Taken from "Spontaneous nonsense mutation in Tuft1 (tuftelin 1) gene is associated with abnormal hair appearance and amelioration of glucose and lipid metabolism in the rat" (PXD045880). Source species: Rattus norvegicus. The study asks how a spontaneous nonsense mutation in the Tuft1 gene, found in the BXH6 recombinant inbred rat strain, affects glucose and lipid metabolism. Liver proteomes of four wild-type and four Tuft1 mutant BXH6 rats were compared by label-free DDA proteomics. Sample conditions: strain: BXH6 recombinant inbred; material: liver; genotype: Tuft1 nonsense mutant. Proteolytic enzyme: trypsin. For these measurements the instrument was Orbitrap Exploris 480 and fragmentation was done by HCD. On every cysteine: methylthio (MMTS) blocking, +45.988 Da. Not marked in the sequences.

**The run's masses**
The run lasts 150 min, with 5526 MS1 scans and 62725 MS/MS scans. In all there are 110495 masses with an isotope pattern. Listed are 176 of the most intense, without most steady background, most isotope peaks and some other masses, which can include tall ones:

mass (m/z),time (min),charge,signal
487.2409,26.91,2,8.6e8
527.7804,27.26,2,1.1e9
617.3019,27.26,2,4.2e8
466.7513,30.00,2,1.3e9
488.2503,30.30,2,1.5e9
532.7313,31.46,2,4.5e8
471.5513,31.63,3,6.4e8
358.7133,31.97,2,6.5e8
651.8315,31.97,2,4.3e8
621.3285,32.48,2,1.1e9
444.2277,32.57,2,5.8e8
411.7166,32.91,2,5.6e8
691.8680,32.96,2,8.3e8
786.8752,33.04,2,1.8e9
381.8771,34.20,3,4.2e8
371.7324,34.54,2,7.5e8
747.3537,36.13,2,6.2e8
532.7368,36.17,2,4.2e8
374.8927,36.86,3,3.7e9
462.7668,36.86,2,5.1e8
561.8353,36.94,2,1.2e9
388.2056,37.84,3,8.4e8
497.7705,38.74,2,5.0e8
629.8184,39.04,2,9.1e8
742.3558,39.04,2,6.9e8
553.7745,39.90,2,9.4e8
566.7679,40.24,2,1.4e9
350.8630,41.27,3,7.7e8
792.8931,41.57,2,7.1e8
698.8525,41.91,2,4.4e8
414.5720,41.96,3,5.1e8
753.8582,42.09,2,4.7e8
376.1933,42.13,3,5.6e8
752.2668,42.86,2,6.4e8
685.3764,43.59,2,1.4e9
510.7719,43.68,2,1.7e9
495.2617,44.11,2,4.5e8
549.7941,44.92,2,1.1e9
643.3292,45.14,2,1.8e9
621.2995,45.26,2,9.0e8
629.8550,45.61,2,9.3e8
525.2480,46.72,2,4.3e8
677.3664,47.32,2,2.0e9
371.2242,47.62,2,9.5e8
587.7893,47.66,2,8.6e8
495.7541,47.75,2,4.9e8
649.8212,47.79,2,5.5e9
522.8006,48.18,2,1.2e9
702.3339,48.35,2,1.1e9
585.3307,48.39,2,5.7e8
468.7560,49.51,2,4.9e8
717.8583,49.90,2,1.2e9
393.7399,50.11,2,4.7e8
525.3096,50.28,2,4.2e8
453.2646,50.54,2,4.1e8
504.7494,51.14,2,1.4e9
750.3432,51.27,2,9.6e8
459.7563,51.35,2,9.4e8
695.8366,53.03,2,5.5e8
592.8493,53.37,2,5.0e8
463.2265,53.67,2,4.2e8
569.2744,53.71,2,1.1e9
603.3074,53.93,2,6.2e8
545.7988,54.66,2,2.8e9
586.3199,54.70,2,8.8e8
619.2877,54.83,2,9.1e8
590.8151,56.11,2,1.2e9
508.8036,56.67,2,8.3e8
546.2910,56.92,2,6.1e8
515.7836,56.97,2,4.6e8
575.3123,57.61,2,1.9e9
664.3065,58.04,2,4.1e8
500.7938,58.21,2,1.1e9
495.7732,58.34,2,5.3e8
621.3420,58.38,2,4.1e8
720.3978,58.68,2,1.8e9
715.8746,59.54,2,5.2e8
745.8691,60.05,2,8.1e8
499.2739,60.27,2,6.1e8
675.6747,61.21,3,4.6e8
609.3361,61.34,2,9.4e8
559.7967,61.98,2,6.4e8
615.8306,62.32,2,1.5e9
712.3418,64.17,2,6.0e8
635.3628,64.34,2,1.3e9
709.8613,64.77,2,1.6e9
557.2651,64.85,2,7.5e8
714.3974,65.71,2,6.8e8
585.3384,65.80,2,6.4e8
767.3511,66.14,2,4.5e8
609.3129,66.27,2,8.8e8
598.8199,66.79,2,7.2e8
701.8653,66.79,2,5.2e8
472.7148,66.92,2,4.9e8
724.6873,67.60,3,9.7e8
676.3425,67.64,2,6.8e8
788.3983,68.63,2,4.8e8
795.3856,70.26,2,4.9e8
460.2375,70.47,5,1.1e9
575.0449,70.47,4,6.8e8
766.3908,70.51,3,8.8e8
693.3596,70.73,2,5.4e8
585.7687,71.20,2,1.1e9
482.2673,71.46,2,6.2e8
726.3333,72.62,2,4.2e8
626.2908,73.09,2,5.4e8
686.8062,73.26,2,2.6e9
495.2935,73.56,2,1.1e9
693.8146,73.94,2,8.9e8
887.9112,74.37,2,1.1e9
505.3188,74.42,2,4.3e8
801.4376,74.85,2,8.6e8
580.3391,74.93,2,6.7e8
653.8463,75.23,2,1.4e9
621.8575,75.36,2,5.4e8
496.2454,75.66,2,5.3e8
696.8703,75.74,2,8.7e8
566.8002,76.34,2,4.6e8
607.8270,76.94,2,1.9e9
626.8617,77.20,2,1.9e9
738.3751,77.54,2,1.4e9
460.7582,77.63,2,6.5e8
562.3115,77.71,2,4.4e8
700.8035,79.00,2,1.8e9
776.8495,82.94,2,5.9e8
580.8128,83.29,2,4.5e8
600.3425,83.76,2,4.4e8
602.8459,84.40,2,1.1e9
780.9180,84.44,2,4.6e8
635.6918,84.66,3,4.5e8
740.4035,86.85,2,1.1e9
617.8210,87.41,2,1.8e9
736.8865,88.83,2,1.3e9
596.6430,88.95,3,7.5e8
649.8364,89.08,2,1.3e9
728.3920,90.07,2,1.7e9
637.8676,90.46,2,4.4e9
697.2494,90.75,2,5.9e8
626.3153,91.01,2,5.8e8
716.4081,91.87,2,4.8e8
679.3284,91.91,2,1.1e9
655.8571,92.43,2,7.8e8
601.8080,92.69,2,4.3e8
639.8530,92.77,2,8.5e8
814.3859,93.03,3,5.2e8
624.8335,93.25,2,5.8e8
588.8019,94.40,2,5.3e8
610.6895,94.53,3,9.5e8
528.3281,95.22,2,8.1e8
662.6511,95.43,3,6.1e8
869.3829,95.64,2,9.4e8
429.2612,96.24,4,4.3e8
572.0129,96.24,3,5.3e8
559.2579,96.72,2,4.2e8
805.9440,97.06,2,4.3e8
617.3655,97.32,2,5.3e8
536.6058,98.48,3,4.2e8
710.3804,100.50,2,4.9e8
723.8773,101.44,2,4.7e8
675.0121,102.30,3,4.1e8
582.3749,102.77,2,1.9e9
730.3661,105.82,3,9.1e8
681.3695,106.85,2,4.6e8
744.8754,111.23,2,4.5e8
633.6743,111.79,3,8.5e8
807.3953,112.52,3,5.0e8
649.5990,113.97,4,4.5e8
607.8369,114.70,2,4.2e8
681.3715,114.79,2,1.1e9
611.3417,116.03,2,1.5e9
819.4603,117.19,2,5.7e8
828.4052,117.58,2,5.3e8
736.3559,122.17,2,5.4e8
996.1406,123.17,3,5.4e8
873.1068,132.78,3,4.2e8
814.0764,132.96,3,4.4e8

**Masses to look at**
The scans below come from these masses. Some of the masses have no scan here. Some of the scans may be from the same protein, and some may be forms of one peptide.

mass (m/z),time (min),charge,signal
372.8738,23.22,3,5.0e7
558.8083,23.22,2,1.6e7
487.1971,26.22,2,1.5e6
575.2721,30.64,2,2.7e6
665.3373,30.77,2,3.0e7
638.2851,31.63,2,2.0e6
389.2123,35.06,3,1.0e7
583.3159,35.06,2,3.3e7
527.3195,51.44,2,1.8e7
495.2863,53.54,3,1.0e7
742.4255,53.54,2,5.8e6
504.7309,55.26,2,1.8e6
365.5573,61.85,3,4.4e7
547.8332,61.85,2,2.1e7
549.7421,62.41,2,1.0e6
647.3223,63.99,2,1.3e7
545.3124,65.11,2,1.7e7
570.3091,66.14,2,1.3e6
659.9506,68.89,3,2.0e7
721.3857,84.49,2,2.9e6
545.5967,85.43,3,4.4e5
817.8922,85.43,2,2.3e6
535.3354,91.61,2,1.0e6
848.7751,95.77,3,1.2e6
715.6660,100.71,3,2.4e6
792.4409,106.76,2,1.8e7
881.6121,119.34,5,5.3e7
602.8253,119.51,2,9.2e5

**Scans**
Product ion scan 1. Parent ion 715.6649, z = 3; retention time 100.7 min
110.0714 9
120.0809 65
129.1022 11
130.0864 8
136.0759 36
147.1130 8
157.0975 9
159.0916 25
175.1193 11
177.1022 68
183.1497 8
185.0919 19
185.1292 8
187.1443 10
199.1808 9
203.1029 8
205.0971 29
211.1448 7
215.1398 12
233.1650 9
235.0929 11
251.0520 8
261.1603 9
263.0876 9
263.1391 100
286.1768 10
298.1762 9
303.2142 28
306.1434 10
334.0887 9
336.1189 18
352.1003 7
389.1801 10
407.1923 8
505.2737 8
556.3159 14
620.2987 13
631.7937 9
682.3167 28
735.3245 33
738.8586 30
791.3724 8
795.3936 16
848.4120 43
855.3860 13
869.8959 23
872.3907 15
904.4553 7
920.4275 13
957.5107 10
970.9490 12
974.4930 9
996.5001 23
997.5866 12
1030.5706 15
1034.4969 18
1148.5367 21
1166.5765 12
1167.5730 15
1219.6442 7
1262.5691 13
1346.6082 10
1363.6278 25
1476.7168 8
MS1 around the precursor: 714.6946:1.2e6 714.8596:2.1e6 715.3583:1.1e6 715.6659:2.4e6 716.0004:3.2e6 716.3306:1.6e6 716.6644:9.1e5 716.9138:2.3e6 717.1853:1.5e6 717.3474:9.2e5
Peak labels: a2 177.1022; imm(F) 120.0809; y7 848.4120; y6 735.3245; y12++ 738.8586; b2 205.0971; y2 303.2142; y11++ 682.3167; y11 1363.6278; imm(W) 159.0916; y14++ 869.8959; y9 1148.5367; int(TT-H2O) 185.0919; y8 1034.4969; y13++ 795.3936; y15++ 920.4275; y5 620.2987; y10 1262.5691; y16++ 970.9490; int(IT) 215.1398; y1 175.1193; int(CI-CO) 235.0929; int(IT-CO) 187.1443; b4-H2O 389.1801; y11-NH3 1346.6082; b3 306.1434; y10++ 631.7937; int(CI) 263.0876; int(TTC-H2O) 334.0887; int(TC) 251.0520; y12 1476.7168; y4 505.2737; b4 407.1923; int(TT) 203.1029; int(TTC) 352.1003
Proposed peptide: GFTTCIITNNWLDDSDKR, firm, 99%
From: a variant or close relative of Bifunctional epoxide hydrolase 2 (Ephx2, P80299)

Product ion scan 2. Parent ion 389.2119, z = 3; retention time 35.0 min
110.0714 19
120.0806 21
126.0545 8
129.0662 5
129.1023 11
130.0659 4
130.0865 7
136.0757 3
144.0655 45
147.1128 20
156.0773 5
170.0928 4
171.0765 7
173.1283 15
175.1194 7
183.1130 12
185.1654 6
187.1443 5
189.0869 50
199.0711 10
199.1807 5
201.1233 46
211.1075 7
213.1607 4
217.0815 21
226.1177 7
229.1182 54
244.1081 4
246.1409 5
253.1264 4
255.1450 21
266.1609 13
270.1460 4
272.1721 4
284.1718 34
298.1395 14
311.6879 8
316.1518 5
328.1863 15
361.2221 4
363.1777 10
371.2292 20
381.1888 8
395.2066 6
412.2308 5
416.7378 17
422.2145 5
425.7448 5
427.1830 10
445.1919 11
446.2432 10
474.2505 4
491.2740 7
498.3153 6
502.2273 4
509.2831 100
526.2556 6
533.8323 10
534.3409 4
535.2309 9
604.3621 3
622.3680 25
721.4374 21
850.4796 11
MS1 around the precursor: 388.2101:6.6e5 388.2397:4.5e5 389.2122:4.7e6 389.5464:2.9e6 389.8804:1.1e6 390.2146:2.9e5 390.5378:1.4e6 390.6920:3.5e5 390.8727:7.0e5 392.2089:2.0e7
Peak labels: y4 509.2831; int(VE) 229.1182; a2 189.0869; int(TV) 201.1233; y2 284.1718; y5 622.3680; y6 721.4374; b2 217.0815; y4++ 255.1450; y1 147.1128; imm(H) 110.0714; y7-H2O++ 416.7378; int(VEV) 328.1863; int(TV-CO) 173.1283; b3-H2O 298.1395; y2-H2O 266.1609; int(TV-H2O) 183.1130; b4 445.1919; y7 850.4796; y1-H2O 129.1023; b4-H2O 427.1830; int(PQH) 363.1777; b2-H2O 199.0711; y5++ 311.6879; y4-H2O 491.2740; int(PQ) 226.1177; int(VE-H2O) 211.1075; y1-NH3 130.0865; int(VL-CO) 185.1654; b5-H2O 526.2556; y3-NH3 395.2066; y3 412.2308; y7++ 425.7448; b3 316.1518; int(VL) 213.1607; y6++ 361.2221
Proposed peptide: DTVEVLPQHK, firm, 99%
From: Acyl-CoA dehydrogenase family member 11 (Acad11, B3DMA2)

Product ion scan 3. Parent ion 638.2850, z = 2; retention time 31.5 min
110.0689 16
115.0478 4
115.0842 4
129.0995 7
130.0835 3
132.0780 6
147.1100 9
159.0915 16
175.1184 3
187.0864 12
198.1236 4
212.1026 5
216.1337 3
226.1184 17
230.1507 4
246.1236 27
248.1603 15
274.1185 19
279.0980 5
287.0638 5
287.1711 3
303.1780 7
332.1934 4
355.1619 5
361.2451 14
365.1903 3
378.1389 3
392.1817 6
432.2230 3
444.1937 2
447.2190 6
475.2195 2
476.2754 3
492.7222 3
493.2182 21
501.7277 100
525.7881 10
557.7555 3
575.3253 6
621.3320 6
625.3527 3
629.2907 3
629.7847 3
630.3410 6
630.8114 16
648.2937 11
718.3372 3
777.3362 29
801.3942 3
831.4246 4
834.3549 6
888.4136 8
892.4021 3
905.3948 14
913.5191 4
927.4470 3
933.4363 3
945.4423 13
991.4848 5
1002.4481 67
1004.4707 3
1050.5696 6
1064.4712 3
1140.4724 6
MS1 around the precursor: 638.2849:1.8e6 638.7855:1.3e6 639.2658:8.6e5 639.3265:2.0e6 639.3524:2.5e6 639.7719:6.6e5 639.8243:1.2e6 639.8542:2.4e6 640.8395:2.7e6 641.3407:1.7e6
Peak labels: y8++ 501.7277; y8 1002.4481; y6 777.3362; a2 246.1236; y8-NH3++ 493.2182; b2 274.1185; int(PQ) 226.1184; imm(W) 159.0915; y7 905.3948; y5 648.2937; y2 303.1780; int(PQE) 355.1619; int(PQ-CO) 198.1236; y1 175.1184; y3 432.2230; y8-H2O++ 492.7222; y7-H2O++ 444.1937
Proposed peptide: SWPQESEEQR, firm, 99%
From: DDRGK domain-containing protein 1 (Ddrgk1, D3ZAS9)

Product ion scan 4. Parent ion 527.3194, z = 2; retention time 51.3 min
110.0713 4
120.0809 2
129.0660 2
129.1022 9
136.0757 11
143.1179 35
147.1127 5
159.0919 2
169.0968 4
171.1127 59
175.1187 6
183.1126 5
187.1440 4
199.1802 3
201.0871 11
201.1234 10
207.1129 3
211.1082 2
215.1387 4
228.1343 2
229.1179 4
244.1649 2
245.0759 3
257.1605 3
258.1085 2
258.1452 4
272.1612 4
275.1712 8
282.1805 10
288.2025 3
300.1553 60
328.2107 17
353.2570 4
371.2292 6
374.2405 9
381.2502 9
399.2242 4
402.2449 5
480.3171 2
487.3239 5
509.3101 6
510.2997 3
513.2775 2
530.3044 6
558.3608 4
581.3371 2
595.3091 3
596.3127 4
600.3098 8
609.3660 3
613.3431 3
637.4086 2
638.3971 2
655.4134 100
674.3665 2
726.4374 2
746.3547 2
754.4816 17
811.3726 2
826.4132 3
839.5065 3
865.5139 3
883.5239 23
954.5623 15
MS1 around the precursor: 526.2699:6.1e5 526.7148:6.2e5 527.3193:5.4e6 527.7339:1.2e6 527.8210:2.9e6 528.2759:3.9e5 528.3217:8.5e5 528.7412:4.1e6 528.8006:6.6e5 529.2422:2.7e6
Peak labels: y6 655.4134; b3 300.1553; b2 171.1127; a2 143.1179; y8 883.5239; y6++ 328.2107; y7 754.4816; y9 954.5623; int(AE) 201.0871; int(PAL) 282.1805; int(EV-CO) 201.1234; y3 374.2405; int(VPAL) 381.2502; y1-H2O 129.1022; y2 275.1712; a4 371.2292; int(PALVQ) 509.3101; y4 487.3239; y1 147.1127; y2-NH3 258.1452; a3 272.1612; int(EV) 229.1179; b4 399.2242; int(PA) 169.0968; y5 558.3608; y8-H2O 865.5139; y2-H2O 257.1605; int(VQ) 228.1343; int(EV-H2O) 211.1082
Proposed peptide: VAEVPALVQK, firm, 99%
From: Alpha-1-macroglobulin (A1m, Q63041)

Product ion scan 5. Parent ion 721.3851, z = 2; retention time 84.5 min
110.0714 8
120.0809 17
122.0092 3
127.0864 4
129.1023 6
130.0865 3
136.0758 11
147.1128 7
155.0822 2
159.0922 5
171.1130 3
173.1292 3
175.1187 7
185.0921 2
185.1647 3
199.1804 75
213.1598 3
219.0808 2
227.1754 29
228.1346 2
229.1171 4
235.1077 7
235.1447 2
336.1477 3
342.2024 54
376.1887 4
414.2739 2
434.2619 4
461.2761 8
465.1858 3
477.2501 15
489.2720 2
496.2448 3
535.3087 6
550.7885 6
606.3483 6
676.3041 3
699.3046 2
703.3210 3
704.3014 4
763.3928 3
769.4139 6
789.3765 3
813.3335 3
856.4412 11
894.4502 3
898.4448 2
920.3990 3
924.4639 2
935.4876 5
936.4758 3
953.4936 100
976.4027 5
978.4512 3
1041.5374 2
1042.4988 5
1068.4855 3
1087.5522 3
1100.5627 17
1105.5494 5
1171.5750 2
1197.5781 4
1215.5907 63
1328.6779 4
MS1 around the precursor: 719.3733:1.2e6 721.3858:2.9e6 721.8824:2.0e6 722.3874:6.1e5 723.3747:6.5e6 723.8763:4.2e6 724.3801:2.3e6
Peak labels: y9 953.4936; a2 199.1804; y11 1215.5907; b3 342.2024; b2 227.1754; y10 1100.5627; imm(F) 120.0809; y9++ 477.2501; y8 856.4412; imm(Y) 136.0758; a4 461.2761; int(YA) 235.1077; y1 147.1128; y5 535.3087; y7 769.4139; y6 606.3483; y1-H2O 129.1023; y10++ 550.7885; y9-H2O 935.4876; y4 434.2619; y12 1328.6779; y11-H2O 1197.5781; int(IDF) 376.1887; int(ID) 229.1171; y1-NH3 130.0865; y9-NH3 936.4758; int(PS) 185.0921; b4 489.2720
Proposed peptide: LIDFPSYATSSIK, firm, 99%
From: NADH-ubiquinone oxidoreductase chain 5 (Mt-nd5, P11661)

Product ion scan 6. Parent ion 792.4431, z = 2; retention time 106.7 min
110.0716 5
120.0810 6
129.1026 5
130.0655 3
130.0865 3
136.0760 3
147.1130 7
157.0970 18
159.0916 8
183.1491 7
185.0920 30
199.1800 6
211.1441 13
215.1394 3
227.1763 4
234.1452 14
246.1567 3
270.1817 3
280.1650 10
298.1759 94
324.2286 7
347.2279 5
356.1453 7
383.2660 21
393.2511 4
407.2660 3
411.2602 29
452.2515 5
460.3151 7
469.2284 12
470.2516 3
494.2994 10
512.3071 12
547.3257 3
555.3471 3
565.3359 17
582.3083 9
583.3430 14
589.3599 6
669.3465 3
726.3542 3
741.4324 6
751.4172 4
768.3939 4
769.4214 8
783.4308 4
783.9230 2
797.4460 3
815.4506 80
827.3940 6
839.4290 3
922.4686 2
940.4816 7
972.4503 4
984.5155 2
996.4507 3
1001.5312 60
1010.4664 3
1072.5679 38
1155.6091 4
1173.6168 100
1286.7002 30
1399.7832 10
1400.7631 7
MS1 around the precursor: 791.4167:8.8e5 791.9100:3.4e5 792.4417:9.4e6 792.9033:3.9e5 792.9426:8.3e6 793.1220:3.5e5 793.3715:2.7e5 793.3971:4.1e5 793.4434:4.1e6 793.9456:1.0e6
Peak labels: y10 1173.6168; b3 298.1759; y7 815.4506; y8 1001.5312; y9 1072.5679; b2 185.0920; y11 1286.7002; b4 411.2602; a4 383.2660; a2 157.0970; b6-H2O 565.3359; b6 583.3430; y2 234.1452; int(PL) 211.1441; b5 512.3071; int(PEEL) 469.2284; y12 1399.7832; b5-H2O 494.2994; b3-H2O 280.1650; b7 769.4214; imm(W) 159.0916; y4 460.3151; y1 147.1130; int(PL-CO) 183.1491; int(PEE) 356.1453; int(PLI) 324.2286; y5 589.3599; a7 741.4324; int(LI-CO) 199.1800; y3 347.2279; y1-H2O 129.1026; b7-H2O 751.4172; precursor-H2O++ 783.4308; b4-H2O 393.2511; y10-H2O 1155.6091; int(LI) 227.1763; a6 555.3471; int(PEELIS) 669.3465; y7-H2O 797.4460; int(IT) 215.1394; a3 270.1817; y1-NH3 130.0865; precursor-NH3++ 783.9230
Proposed peptide: SPLITAWPEELISK, firm, 99%
From: GDH/6PGL endoplasmic bifunctional protein (H6pd, A6IUC4)

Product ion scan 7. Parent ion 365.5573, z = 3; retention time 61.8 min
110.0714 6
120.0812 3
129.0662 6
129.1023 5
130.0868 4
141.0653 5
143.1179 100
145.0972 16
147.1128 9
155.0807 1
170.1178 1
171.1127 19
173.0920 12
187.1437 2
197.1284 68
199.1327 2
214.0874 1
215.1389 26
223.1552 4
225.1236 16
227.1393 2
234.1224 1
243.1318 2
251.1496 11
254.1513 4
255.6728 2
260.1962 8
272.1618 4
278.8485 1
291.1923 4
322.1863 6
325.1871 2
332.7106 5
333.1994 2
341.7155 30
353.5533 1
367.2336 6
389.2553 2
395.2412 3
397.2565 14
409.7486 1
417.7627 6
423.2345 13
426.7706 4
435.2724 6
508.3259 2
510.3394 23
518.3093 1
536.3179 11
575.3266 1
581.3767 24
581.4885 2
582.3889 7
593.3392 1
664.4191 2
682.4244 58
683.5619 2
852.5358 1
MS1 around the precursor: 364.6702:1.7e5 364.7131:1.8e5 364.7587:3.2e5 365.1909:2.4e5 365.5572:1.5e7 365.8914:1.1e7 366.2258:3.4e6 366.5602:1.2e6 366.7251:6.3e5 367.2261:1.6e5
Peak labels: int(LG-CO) 143.1179; y6 682.4244; y6++ 341.7155; a2 215.1389; y5 581.3767; y4 510.3394; int(LG) 171.1127; int(TA-CO) 145.0972; b2-H2O 225.1236; y3 397.2565; int(TALH) 423.2345; int(TA) 173.0920; int(LH) 251.1496; y1 147.1128; y2 260.1962; y8-H2O++ 417.7627; imm(H) 110.0714; int(ALH) 322.1863; int(ALHI) 435.2724; y6-H2O++ 332.7106; y1-H2O 129.1023; y5++ 291.1923; y8++ 426.7706; int(LH-CO) 223.1552; y1-NH3 130.0868; a3 272.1618; y3++ 199.1327; b2 243.1318; y6-H2O 664.4191; y6-NH3++ 333.1994; y7-H2O++ 389.2553; y4++ 255.6728; y8 852.5358; int(TA-H2O) 155.0807
Proposed peptide: ELGITALHIK, firm, 99%
From: Small ribosomal subunit protein uS11 (Rps14, P13471)

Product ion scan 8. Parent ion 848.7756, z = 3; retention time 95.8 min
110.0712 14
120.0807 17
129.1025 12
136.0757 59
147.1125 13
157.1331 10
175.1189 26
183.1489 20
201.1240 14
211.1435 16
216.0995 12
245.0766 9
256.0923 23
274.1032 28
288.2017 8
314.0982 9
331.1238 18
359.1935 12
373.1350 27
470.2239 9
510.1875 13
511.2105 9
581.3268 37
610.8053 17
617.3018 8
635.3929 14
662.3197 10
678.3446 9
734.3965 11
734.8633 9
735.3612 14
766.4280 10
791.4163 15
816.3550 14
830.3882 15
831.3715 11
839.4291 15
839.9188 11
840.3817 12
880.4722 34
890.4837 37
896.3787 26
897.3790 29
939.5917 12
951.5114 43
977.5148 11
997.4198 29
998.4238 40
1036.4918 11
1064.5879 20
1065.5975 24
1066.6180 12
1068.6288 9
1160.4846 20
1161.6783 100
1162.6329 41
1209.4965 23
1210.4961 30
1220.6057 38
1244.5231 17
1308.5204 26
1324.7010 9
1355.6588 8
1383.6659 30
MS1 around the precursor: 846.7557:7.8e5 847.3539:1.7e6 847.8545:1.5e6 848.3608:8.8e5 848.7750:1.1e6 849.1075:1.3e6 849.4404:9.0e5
Peak labels: imm(Y) 136.0757; y8 951.5114; b13 1220.6057; y10++ 581.3268; b10 890.4837; y7 880.4722; b14 1383.6659; y1 175.1189; y9 isotope 1065.5975; y9 1064.5879; int(SQD) 331.1238; b13++ 610.8053; b9 791.4163; imm(H) 110.0712; y5 635.3929; b11 977.5148; b8 734.3965; a2 157.1331; y6 766.4280; y11 1324.7010; y2 288.2017
Proposed peptide: AIQVHGGAGVSQDYPLANMYAIIR, firm, 99%
From: Acyl-CoA dehydrogenase family member 11 (Acad11, B3DMA2)
Probably co-isolated: GTDIM[Oxidation]YTGTLDCWR [z=2] - b3 274.1032; y7 896.3787; y8 997.4198; y9 1160.4846

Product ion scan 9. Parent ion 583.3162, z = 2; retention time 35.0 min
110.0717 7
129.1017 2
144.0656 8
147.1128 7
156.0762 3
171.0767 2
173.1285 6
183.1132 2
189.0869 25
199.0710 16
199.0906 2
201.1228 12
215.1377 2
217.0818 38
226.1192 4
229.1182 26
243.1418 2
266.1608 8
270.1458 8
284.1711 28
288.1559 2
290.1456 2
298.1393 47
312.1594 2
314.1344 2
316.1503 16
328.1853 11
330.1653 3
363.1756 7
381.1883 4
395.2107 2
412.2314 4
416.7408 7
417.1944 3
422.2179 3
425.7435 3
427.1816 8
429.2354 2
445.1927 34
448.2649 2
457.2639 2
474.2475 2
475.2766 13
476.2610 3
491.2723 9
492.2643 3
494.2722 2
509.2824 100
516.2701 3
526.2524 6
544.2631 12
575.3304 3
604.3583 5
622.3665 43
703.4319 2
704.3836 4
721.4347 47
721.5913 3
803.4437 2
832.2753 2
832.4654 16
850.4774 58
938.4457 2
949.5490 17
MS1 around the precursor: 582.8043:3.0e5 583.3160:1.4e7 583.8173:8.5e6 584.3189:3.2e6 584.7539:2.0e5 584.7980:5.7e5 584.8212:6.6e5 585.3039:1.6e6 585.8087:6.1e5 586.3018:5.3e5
Same neutral mass as scan 2, at another charge and at about the same time. Recurring here: that scan's y1, y2, y3, y4, y5, y6, y7 and y7++.
Peak labels: y4 509.2824; y7 850.4774; b3-H2O 298.1393; y6 721.4347; y5 622.3665; b2 217.0818; b4 445.1927; y2 284.1711; int(VE) 229.1182; a2 189.0869; y8 949.5490; y7-H2O 832.4654; b2-H2O 199.0710; b3 316.1503; y8++ 475.2766; b5 544.2631; int(TV) 201.1228; int(VEV) 328.1853; y4-H2O 491.2723; b4-H2O 427.1816; y2-H2O 266.1608; y1 147.1128; int(PQH) 363.1756; imm(H) 110.0717; y7-H2O++ 416.7408; int(TV-CO) 173.1285; b5-H2O 526.2524; y3 412.2314; int(PQ) 226.1192; y7++ 425.7435; a5 516.2701; int(TVE) 330.1653; int(LPQH) 476.2610; a4 417.1944; y1-H2O 129.1017; int(TV-H2O) 183.1132; a3 288.1559; int(TVEV) 429.2354
Proposed peptide: DTVEVLPQHK, firm, 99%
From: Acyl-CoA dehydrogenase family member 11 (Acad11, B3DMA2)

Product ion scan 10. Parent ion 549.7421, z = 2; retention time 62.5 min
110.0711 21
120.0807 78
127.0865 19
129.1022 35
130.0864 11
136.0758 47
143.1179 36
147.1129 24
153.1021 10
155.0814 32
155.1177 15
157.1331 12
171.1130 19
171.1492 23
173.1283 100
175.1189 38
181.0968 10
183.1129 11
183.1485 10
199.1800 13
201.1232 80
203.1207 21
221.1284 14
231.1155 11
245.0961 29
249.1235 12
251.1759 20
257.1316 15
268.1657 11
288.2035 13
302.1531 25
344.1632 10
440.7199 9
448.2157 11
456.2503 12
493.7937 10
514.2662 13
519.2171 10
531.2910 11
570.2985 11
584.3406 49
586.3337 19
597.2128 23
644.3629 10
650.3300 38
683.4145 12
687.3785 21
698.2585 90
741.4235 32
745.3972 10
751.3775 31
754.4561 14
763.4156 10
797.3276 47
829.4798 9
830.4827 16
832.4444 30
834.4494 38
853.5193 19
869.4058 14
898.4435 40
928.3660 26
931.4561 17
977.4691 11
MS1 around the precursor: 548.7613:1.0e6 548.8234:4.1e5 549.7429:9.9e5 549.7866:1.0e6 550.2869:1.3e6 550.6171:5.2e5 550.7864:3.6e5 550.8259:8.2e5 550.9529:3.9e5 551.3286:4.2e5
Peak labels: y6 698.2585; y7 797.3276; y1 175.1189; a2 143.1179; y8 928.3660; b3 302.1531; y5 597.2128; b2 171.1130; y4 448.2157; b2-H2O 153.1021
Proposed peptide: GLMVTCGTDR, firm, 99%
From: WD repeat and FYVE domain-containing protein 1 (Wdfy1, A0A0G2K3L8)

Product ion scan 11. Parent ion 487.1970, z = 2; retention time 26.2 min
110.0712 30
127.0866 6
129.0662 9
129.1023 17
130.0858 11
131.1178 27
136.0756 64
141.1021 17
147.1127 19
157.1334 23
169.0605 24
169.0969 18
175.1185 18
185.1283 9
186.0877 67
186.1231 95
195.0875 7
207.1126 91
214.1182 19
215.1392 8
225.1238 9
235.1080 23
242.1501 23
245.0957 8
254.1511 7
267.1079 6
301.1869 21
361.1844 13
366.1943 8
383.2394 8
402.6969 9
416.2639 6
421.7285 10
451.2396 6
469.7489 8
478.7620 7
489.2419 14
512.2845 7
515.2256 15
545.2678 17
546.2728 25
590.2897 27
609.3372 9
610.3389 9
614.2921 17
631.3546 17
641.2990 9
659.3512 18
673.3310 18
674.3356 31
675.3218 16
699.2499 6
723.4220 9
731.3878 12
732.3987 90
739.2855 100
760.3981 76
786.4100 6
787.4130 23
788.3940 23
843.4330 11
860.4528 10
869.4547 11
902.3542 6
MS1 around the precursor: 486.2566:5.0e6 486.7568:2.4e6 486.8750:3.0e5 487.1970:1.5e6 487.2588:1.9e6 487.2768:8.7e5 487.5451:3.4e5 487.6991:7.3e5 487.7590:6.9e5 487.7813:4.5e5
Peak labels: y6 739.2855; a2 207.1126; imm(Y) 136.0756; y5 590.2897; b2 235.1080; y1 175.1185; y4 489.2419; y3 361.1844; y7 902.3542
Proposed peptide: AYCTQGER, firm, 99%
From: GDH/6PGL endoplasmic bifunctional protein (H6pd, A6IUC4)

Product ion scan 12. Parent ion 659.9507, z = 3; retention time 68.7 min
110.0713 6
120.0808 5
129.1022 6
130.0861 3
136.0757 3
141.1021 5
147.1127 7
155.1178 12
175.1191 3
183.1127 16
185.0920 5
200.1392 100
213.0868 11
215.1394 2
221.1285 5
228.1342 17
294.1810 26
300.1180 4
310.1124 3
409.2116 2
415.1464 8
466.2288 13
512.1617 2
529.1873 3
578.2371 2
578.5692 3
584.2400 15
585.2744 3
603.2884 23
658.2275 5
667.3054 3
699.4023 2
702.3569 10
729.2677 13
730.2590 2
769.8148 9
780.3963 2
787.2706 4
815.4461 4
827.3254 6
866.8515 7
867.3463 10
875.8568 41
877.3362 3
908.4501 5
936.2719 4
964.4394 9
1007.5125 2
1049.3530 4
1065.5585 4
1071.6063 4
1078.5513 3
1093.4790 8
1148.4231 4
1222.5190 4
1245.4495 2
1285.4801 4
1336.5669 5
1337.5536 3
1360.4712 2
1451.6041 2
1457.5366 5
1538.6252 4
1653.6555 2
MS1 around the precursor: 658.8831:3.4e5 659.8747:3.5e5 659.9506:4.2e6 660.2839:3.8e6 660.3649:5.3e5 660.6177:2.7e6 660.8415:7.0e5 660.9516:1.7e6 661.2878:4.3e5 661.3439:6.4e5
Peak labels: a2 200.1392; y15++ 875.8568; y2 294.1810; y5 603.2884; b2 228.1342; y15+++ 584.2400; y4 466.2288; int(PD) 213.0868; y6 702.3569; b8-H2O 867.3463; y8 964.4394; y13++ 769.8148; y9 1093.4790; int(PDSD) 415.1464; y1 147.1127; y15-H2O++ 866.8515; y1-H2O 129.1022; y14++ 827.3254; imm(H) 110.0713; y11 1336.5669; imm(F) 120.0808; int(PD-CO) 185.0920; int(PDSDNE) 658.2275; y7 815.4461; y10 1222.5190; y13 1538.6252; int(PDS) 300.1180; int(HGD) 310.1124; y5-H2O 585.2744; int(PDSDN) 529.1873; y1-NH3 130.0861; y12 1451.6041; y14 1653.6555; y3 409.2116
Proposed peptide: NLPDSDNEECLVHGDFK, firm, 99%
From: Acyl-CoA dehydrogenase family member 11 (Acad11, B3DMA2)
Probably co-isolated: ELAVQIYEEAR [z=2] - y1 175.1191; y5 667.3054; y7 908.4501; y8 1007.5125; y9 1078.5513

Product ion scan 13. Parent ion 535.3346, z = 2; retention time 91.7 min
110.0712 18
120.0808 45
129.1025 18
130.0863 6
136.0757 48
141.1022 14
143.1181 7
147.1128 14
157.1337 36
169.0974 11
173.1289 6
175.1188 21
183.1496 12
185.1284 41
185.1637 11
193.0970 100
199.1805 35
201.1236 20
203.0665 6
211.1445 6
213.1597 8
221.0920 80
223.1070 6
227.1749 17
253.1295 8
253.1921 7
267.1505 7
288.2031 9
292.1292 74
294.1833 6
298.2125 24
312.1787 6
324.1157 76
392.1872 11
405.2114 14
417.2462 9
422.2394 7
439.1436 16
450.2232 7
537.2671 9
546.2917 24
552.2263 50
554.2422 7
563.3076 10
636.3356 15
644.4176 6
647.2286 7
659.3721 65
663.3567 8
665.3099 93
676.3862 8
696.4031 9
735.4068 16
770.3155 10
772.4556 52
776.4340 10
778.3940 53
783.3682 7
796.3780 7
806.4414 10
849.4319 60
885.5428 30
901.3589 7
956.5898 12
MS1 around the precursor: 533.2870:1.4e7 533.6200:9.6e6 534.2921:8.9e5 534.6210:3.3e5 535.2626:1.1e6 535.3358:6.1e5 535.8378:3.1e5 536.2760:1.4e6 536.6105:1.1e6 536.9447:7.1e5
Peak labels: y5 659.3721; y6 772.4556; b2 185.1284; a2 157.1337; y7 885.5428; y4 546.2917; b3 298.2125; y1 175.1188; y3 417.2462; y2 288.2031
Proposed peptide: LAIILEELR, firm, 99%
From: Transmembrane and coiled-coil domain family 3 (Tmcc3, A0ABK0LNJ4)

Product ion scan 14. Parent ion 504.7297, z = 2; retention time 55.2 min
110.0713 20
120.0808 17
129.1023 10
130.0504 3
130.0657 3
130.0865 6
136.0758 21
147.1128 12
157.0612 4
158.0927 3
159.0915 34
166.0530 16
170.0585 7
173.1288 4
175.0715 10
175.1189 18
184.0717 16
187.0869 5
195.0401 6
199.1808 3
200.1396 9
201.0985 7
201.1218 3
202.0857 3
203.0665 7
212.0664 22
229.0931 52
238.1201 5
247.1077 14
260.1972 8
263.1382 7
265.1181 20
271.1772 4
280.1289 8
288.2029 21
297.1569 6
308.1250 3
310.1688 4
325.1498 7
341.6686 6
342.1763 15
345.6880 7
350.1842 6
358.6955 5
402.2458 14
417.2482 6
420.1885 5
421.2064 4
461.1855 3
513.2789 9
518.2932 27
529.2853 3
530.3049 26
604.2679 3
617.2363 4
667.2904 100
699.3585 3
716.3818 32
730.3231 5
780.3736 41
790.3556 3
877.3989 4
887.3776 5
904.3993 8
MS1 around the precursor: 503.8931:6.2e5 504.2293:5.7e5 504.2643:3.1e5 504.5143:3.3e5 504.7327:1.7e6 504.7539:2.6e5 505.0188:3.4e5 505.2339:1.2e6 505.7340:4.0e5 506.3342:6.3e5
Peak labels: y5 667.2904; b2 229.0931; y6 780.3736; y4 518.2932; b2-NH3 212.0664; y2 288.2029; y1 175.1189; b3 342.1763; a2 201.0985; b3-NH3 325.1498; y3 417.2482; y7-NH3 877.3989; y2-NH3 271.1772; y1-NH3 158.0927
Proposed peptide: NNICTEIR, good, 90%
From: Alcohol dehydrogenase 6 (Adh6, Q5XI95)

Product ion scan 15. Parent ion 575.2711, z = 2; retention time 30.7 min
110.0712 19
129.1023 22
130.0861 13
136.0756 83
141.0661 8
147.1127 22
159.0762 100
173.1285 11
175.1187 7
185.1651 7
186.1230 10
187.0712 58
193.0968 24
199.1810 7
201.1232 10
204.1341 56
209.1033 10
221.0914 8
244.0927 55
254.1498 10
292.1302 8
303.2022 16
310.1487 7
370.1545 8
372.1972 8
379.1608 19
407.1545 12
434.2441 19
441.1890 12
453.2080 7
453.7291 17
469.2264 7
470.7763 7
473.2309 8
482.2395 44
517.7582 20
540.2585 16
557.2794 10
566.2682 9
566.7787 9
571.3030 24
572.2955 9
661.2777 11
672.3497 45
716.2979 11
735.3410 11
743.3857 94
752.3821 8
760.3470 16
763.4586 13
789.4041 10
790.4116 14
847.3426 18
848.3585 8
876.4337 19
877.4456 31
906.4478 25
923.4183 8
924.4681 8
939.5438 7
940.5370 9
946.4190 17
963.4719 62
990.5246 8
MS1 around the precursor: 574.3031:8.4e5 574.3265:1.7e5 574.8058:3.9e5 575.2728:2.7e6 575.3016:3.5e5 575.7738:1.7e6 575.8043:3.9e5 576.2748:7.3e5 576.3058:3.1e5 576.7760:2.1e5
Peak labels: a2 159.0762; y7 743.3857; imm(Y) 136.0756; y9 963.4719; b2 187.0712; y2 204.1341; b3 244.0927; y6 672.3497; y9++ 482.2395; y8 906.4478; int(GY-CO) 193.0968; y5 571.3030; y1-H2O 129.1023; y1 147.1127; y10++ 517.7582; y4 434.2441; imm(H) 110.0712; a4 379.1608; b8 847.3426; y8++ 453.7291; y3 303.2022; y1-NH3 130.0861; int(ATHM) 441.1890; b4 407.1545; b7 716.2979; y2-H2O 186.1230; precursor-H2O++ 566.2682; int(THM) 370.1545; y7++ 372.1972; int(AGY) 292.1302; int(GY) 221.0914; y9-H2O++ 473.2309; int(ATH) 310.1487; int(THMV) 469.2264
Proposed peptide: DAGYATHMVGK, firm, 99%
From: Arylsulfatase B (Arsb, P50430)

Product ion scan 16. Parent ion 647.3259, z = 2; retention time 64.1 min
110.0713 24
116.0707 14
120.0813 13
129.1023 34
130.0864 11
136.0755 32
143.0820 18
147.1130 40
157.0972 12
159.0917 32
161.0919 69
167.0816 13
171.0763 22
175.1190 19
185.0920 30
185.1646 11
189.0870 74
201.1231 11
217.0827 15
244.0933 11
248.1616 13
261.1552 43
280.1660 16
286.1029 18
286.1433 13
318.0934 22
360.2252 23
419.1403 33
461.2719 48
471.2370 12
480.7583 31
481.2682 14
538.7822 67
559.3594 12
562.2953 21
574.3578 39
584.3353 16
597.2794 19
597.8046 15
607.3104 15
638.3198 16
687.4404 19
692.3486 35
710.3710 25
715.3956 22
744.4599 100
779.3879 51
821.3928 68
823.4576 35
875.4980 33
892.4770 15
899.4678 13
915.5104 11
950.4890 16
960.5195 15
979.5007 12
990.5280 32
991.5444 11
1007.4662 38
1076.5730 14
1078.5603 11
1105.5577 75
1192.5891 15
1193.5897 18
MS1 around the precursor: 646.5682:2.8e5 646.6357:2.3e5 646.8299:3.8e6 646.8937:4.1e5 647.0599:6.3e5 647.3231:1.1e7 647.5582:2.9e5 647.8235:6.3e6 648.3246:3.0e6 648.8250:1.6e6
Peak labels: y7 744.4599; y10 1105.5577; b2 189.0870; a2 161.0919; y4 461.2719; y2 261.1552; y1 147.1130; y5 574.3578; y1-H2O 129.1023; b4 419.1403; y8 875.4980; y9 990.5280; y3 360.2252; b2-H2O 171.0763; int(SDD) 318.0934; y6 687.4404; y11 isotope 1193.5897; b3-H2O 286.1029; precursor-H2O++ 638.3198; y11 1192.5891; int(TV) 201.1231; y1-NH3 130.0864
Proposed peptide: TSDDMGLLTVNK, firm, 99%
From: Bifunctional epoxide hydrolase 2 (Ephx2, P80299)
Probably co-isolated: VAYHLLSDFTK [z=2] - y2 248.1616; b4 471.2370; y6 710.3710; y7 823.4576; b8 899.4678; y8 960.5195

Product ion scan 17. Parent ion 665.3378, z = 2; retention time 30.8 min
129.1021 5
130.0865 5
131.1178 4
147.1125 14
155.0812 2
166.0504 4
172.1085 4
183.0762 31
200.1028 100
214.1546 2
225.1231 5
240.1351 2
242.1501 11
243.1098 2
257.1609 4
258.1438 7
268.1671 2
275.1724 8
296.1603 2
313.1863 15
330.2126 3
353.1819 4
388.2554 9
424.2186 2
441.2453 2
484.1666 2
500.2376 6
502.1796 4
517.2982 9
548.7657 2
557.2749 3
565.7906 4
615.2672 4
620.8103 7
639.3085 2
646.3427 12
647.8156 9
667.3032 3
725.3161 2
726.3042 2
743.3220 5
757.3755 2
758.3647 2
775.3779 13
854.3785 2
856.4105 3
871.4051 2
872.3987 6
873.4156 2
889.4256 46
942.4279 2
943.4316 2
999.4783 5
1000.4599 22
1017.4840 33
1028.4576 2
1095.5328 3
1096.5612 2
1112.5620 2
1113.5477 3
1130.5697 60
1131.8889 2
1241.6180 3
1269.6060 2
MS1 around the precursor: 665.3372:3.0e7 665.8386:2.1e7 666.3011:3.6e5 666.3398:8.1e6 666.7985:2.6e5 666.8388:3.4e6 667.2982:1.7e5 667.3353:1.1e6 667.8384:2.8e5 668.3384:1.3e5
Peak labels: b2 200.1028; y9 1130.5697; y7 889.4256; y8 1017.4840; b2-NH3 183.0762; y8-NH3 1000.4599; b3 313.1863; y1 147.1125; y6 775.3779; y5 646.3427; int(QL) 242.1501; y4 517.2982; y3 388.2554; y2 275.1724; y10-H2O++ 620.8103; y2-NH3 258.1438; y7-NH3 872.3987; y8-H2O++ 500.2376; y1-H2O 129.1021; y8-H2O 999.4783; y1-NH3 130.0865; a2 172.1085; y9++ 565.7906; y2-H2O 257.1609; int(NEEE) 502.1796; y9-NH3++ 557.2749; b6-NH3 667.3032; y9-NH3 1113.5477; y6-H2O 757.3755; int(QL-CO) 214.1546; b4-NH3 424.2186; b4 441.2453; int(QN) 243.1098; y9-H2O 1112.5620; b3-NH3 296.1603
Proposed peptide: AQLQNEEELQK, firm, 99%
From: Cytochrome P450 4A2 (Cyp4a2, P20816) (or a close relative)

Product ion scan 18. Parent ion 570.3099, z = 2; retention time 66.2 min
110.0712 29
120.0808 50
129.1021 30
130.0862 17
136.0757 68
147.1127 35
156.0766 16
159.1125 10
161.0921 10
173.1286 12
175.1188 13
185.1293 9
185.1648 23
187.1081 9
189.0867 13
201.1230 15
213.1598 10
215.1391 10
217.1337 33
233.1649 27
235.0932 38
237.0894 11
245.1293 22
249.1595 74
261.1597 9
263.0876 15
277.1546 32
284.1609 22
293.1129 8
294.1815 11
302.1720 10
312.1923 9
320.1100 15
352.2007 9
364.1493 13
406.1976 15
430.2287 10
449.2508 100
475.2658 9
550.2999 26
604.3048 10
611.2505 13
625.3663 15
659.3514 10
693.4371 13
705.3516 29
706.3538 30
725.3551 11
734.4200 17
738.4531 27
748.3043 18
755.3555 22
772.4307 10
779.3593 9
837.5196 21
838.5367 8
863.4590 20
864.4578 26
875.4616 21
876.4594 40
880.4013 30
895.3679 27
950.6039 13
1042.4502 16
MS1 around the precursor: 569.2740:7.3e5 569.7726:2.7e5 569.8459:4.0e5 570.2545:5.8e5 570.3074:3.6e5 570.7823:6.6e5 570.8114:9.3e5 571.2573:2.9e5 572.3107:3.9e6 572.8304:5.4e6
Peak labels: y4 449.2508; a2 249.1595; imm(Y) 136.0757; b2 277.1546; imm(H) 110.0712; y5 550.2999; y8 863.4590; y7 734.4200; y1 156.0766; b3 406.1976; int(YEA) 364.1493; int(PPV) 294.1815; y3 352.2007; int(LTP) 312.1923
Proposed peptide: LYEALTPPVH, firm, 99%
From: Cleavage and polyadenylation specificity factor subunit 3 (Cpsf3, A6HAV9)

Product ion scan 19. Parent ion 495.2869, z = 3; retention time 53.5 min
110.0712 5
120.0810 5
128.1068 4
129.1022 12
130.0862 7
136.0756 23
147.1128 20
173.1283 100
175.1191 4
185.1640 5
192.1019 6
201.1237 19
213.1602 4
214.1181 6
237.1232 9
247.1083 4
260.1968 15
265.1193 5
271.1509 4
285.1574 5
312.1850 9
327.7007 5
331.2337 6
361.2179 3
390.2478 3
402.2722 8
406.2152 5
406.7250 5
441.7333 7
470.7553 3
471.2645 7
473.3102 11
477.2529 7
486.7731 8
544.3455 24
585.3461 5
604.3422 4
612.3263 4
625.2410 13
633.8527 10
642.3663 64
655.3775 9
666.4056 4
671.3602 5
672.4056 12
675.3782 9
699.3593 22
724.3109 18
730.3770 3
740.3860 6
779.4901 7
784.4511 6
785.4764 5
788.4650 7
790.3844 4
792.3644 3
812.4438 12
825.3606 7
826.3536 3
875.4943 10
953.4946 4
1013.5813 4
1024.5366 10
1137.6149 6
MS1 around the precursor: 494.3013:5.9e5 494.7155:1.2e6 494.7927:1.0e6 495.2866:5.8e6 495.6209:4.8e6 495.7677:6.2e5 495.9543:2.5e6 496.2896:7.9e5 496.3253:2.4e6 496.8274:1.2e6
Peak labels: a2 173.1283; y12++ 642.3663; y6 544.3455; b6 699.3593; y1 147.1128; b2 201.1237; y2 260.1968; b7 812.4438; y1-H2O 129.1022; y7 672.4056; y5 473.3102; y12-NH3++ 633.8527; y7-NH3 655.3775; y4 402.2722; y1-NH3 130.0862; b4 471.2645; y3 331.2337; int(AAA) 214.1181; a7 784.4511; int(AAAA) 285.1574; b7++ 406.7250; y11++ 585.3461; int(NR) 271.1509; y10 1013.5813; b8++ 470.7553
Proposed peptide: SINRPMLQAAAALK, firm, 99%
From: Bifunctional epoxide hydrolase 2 (Ephx2, P80299)

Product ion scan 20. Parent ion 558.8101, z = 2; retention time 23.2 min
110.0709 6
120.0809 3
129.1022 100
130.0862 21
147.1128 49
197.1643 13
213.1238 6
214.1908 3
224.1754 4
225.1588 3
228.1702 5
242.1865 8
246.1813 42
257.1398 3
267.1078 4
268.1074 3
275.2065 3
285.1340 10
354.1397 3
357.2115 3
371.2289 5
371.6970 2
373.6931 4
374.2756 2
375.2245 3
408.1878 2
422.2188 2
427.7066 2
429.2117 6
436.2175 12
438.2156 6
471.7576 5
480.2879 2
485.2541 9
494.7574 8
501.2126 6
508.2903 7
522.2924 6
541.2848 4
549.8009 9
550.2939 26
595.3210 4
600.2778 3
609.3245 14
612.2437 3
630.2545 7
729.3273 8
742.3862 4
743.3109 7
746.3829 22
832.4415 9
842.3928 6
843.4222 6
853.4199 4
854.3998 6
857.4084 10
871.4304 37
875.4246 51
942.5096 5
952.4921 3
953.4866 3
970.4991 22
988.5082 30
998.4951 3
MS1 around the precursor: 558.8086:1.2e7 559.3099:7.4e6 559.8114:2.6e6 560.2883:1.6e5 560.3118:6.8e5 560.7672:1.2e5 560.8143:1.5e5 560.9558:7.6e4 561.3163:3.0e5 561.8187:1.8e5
Peak labels: y1-H2O 129.1022; y7 875.4246; y1 147.1128; y2 246.1813; b7 871.4304; y8 988.5082; precursor-NH3++ 550.2939; y6 746.3829; b8 970.4991; y1-NH3 130.0862; y5 609.3245; b7++ 436.2175; y7-H2O 857.4084; precursor-H2O++ 549.8009; y8++ 494.7574; b2 242.1865; b4 508.2903; imm(H) 110.0709; int(EHSF) 501.2126; y4 522.2924; b7-NH3 854.3998; y7++ 438.2156; y7-H2O++ 429.2117; y2-H2O 228.1702; b3 371.2289; a8 942.5096; y6++ 373.6931; b2-H2O 224.1754; b5 595.3210; b6 742.3862; int(EH) 267.1078; b7-H2O 853.4199; imm(F) 120.0809; y3 375.2245; b8-H2O 952.4921; b2-NH3 225.1588; a2 214.1908; int(EHS) 354.1397; y3-H2O 357.2115; b6++ 371.6970; b7-NH3++ 427.7066
Proposed peptide: KIEHSFEVK, firm, 99%
From: Alpha-1-macroglobulin (A1m, Q63041)

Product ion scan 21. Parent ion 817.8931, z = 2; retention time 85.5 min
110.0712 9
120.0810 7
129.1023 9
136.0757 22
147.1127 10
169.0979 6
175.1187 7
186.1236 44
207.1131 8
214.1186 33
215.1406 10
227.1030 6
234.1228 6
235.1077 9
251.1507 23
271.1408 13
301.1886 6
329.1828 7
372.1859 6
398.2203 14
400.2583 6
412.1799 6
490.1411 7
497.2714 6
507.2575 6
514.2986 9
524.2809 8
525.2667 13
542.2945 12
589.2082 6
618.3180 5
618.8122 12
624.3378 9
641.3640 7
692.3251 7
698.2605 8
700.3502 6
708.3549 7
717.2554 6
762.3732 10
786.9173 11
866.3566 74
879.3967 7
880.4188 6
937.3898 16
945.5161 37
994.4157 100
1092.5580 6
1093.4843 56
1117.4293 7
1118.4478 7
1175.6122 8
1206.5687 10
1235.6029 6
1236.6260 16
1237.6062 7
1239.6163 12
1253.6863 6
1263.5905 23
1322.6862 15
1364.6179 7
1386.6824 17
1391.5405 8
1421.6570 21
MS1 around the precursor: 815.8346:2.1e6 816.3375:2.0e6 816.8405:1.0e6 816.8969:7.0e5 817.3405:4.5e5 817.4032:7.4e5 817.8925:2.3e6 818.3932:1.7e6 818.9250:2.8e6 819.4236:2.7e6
Peak labels: y10 994.4157; y8 866.3566; y11 1093.4843; a2 186.1236; b2 214.1186; y13 1263.5905; y15 1421.6570; y9 937.3898; b6-NH3 525.2667; b3 271.1408; b6 542.2945; y12 1206.5687; y1 147.1127; b7-NH3 624.3378; y1-H2O 129.1023; a6 514.2986; y6 698.2605; b6-H2O 524.2809; int(GTGL) 329.1828; int(PACGD) 490.1411; b7 641.3640; int(PACGDV) 589.2082; b4 372.1859; b5-NH3 412.1799; int(AP) 169.0979
Proposed peptide: NVGTGLVGAPACGDVMK, firm, 99%
From: Iron-sulfur cluster assembly enzyme ISCU (Iscu, F6T7V8)

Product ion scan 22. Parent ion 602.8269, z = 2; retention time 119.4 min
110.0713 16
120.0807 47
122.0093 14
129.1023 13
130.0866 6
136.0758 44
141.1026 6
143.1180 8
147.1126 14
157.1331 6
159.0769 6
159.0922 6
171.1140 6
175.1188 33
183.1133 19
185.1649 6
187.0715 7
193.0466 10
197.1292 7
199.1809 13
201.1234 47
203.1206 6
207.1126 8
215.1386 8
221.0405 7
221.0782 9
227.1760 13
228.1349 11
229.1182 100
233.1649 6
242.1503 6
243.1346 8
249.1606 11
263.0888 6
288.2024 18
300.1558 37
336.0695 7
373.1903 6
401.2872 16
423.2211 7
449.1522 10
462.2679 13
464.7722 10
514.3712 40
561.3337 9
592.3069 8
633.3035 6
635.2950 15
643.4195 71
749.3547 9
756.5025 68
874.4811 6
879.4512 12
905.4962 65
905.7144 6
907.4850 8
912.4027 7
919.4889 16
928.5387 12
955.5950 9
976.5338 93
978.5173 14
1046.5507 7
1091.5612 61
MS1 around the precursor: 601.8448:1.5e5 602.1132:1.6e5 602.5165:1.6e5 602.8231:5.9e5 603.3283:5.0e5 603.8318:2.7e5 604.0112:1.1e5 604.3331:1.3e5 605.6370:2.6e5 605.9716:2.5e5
Peak labels: b2 229.1182; y8 976.5338; y5 643.4195; y6 756.5025; y7 905.4962; y9 1091.5612; a2 201.1234; y4 514.3712; b3 300.1558; y1 175.1188; y2 288.2024; y3 401.2872; int(LL) 227.1760; int(LL-CO) 199.1809; b4 449.1522; int(AC-CO) 193.0466; int(LE) 243.1346; int(LE-CO) 215.1386; int(DAC) 336.0695; int(DA) 187.0715; int(AC) 221.0405; int(DA-CO) 159.0769; int(CL) 263.0888
Proposed peptide: LDACLELLIR, firm, 99%
From: Coatomer subunit beta' (Copb2, O35142)

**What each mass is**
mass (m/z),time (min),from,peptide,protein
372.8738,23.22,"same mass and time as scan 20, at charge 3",KIEHSFEVK,A1m
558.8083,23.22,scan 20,KIEHSFEVK,A1m
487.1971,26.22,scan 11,AYCTQGER,H6pd
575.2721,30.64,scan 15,DAGYATHMVGK,Arsb
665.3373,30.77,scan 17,AQLQNEEELQK,Cyp4a2 (or a close relative)
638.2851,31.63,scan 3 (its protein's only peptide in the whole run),SWPQESEEQR,Ddrgk1 (rests on one peptide)
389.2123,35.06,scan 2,DTVEVLPQHK,Acad11
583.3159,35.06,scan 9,DTVEVLPQHK,Acad11
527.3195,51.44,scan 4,VAEVPALVQK,A1m
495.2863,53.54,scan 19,SINRPMLQAAAALK,Ephx2
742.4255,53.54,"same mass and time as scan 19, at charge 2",SINRPMLQAAAALK,Ephx2
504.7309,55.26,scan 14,NNICTEIR,Adh6
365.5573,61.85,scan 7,ELGITALHIK,Rps14
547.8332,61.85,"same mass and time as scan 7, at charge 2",ELGITALHIK,Rps14
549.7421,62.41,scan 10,GLMVTCGTDR,Wdfy1
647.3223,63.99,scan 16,TSDDMGLLTVNK,Ephx2
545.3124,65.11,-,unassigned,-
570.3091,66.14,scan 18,LYEALTPPVH,Cpsf3
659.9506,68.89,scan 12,NLPDSDNEECLVHGDFK,Acad11
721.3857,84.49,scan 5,LIDFPSYATSSIK,Mt-nd5
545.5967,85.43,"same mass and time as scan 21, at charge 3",NVGTGLVGAPACGDVMK,Iscu
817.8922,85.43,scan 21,NVGTGLVGAPACGDVMK,Iscu
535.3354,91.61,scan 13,LAIILEELR,Tmcc3
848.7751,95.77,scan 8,AIQVHGGAGVSQDYPLANMYAIIR,Acad11
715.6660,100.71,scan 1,GFTTCIITNNWLDDSDKR,a variant or close relative of Ephx2
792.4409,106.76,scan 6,SPLITAWPEELISK,H6pd
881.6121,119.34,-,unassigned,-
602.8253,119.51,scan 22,LDACLELLIR,Copb2

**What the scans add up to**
- Scans 1, 16 and 19: 3 peptides of Bifunctional epoxide hydrolase 2 (Ephx2, P80299) or of its close relatives.
- Scans 2, 8, 9 and 12: 3 peptides of Acyl-CoA dehydrogenase family member 11 (Acad11, B3DMA2). These scans cover residues 8-17, 206-222 and 724-747 of its 779 residues.
- Scans 4 and 20: 2 peptides of Alpha-1-macroglobulin (A1m, Q63041). These scans cover residues 212-220 and 901-910 of its 1500 residues.
- Scans 6 and 11: 2 peptides of GDH/6PGL endoplasmic bifunctional protein (H6pd, A6IUC4). These scans cover residues 382-389 and 559-572 of its 797 residues.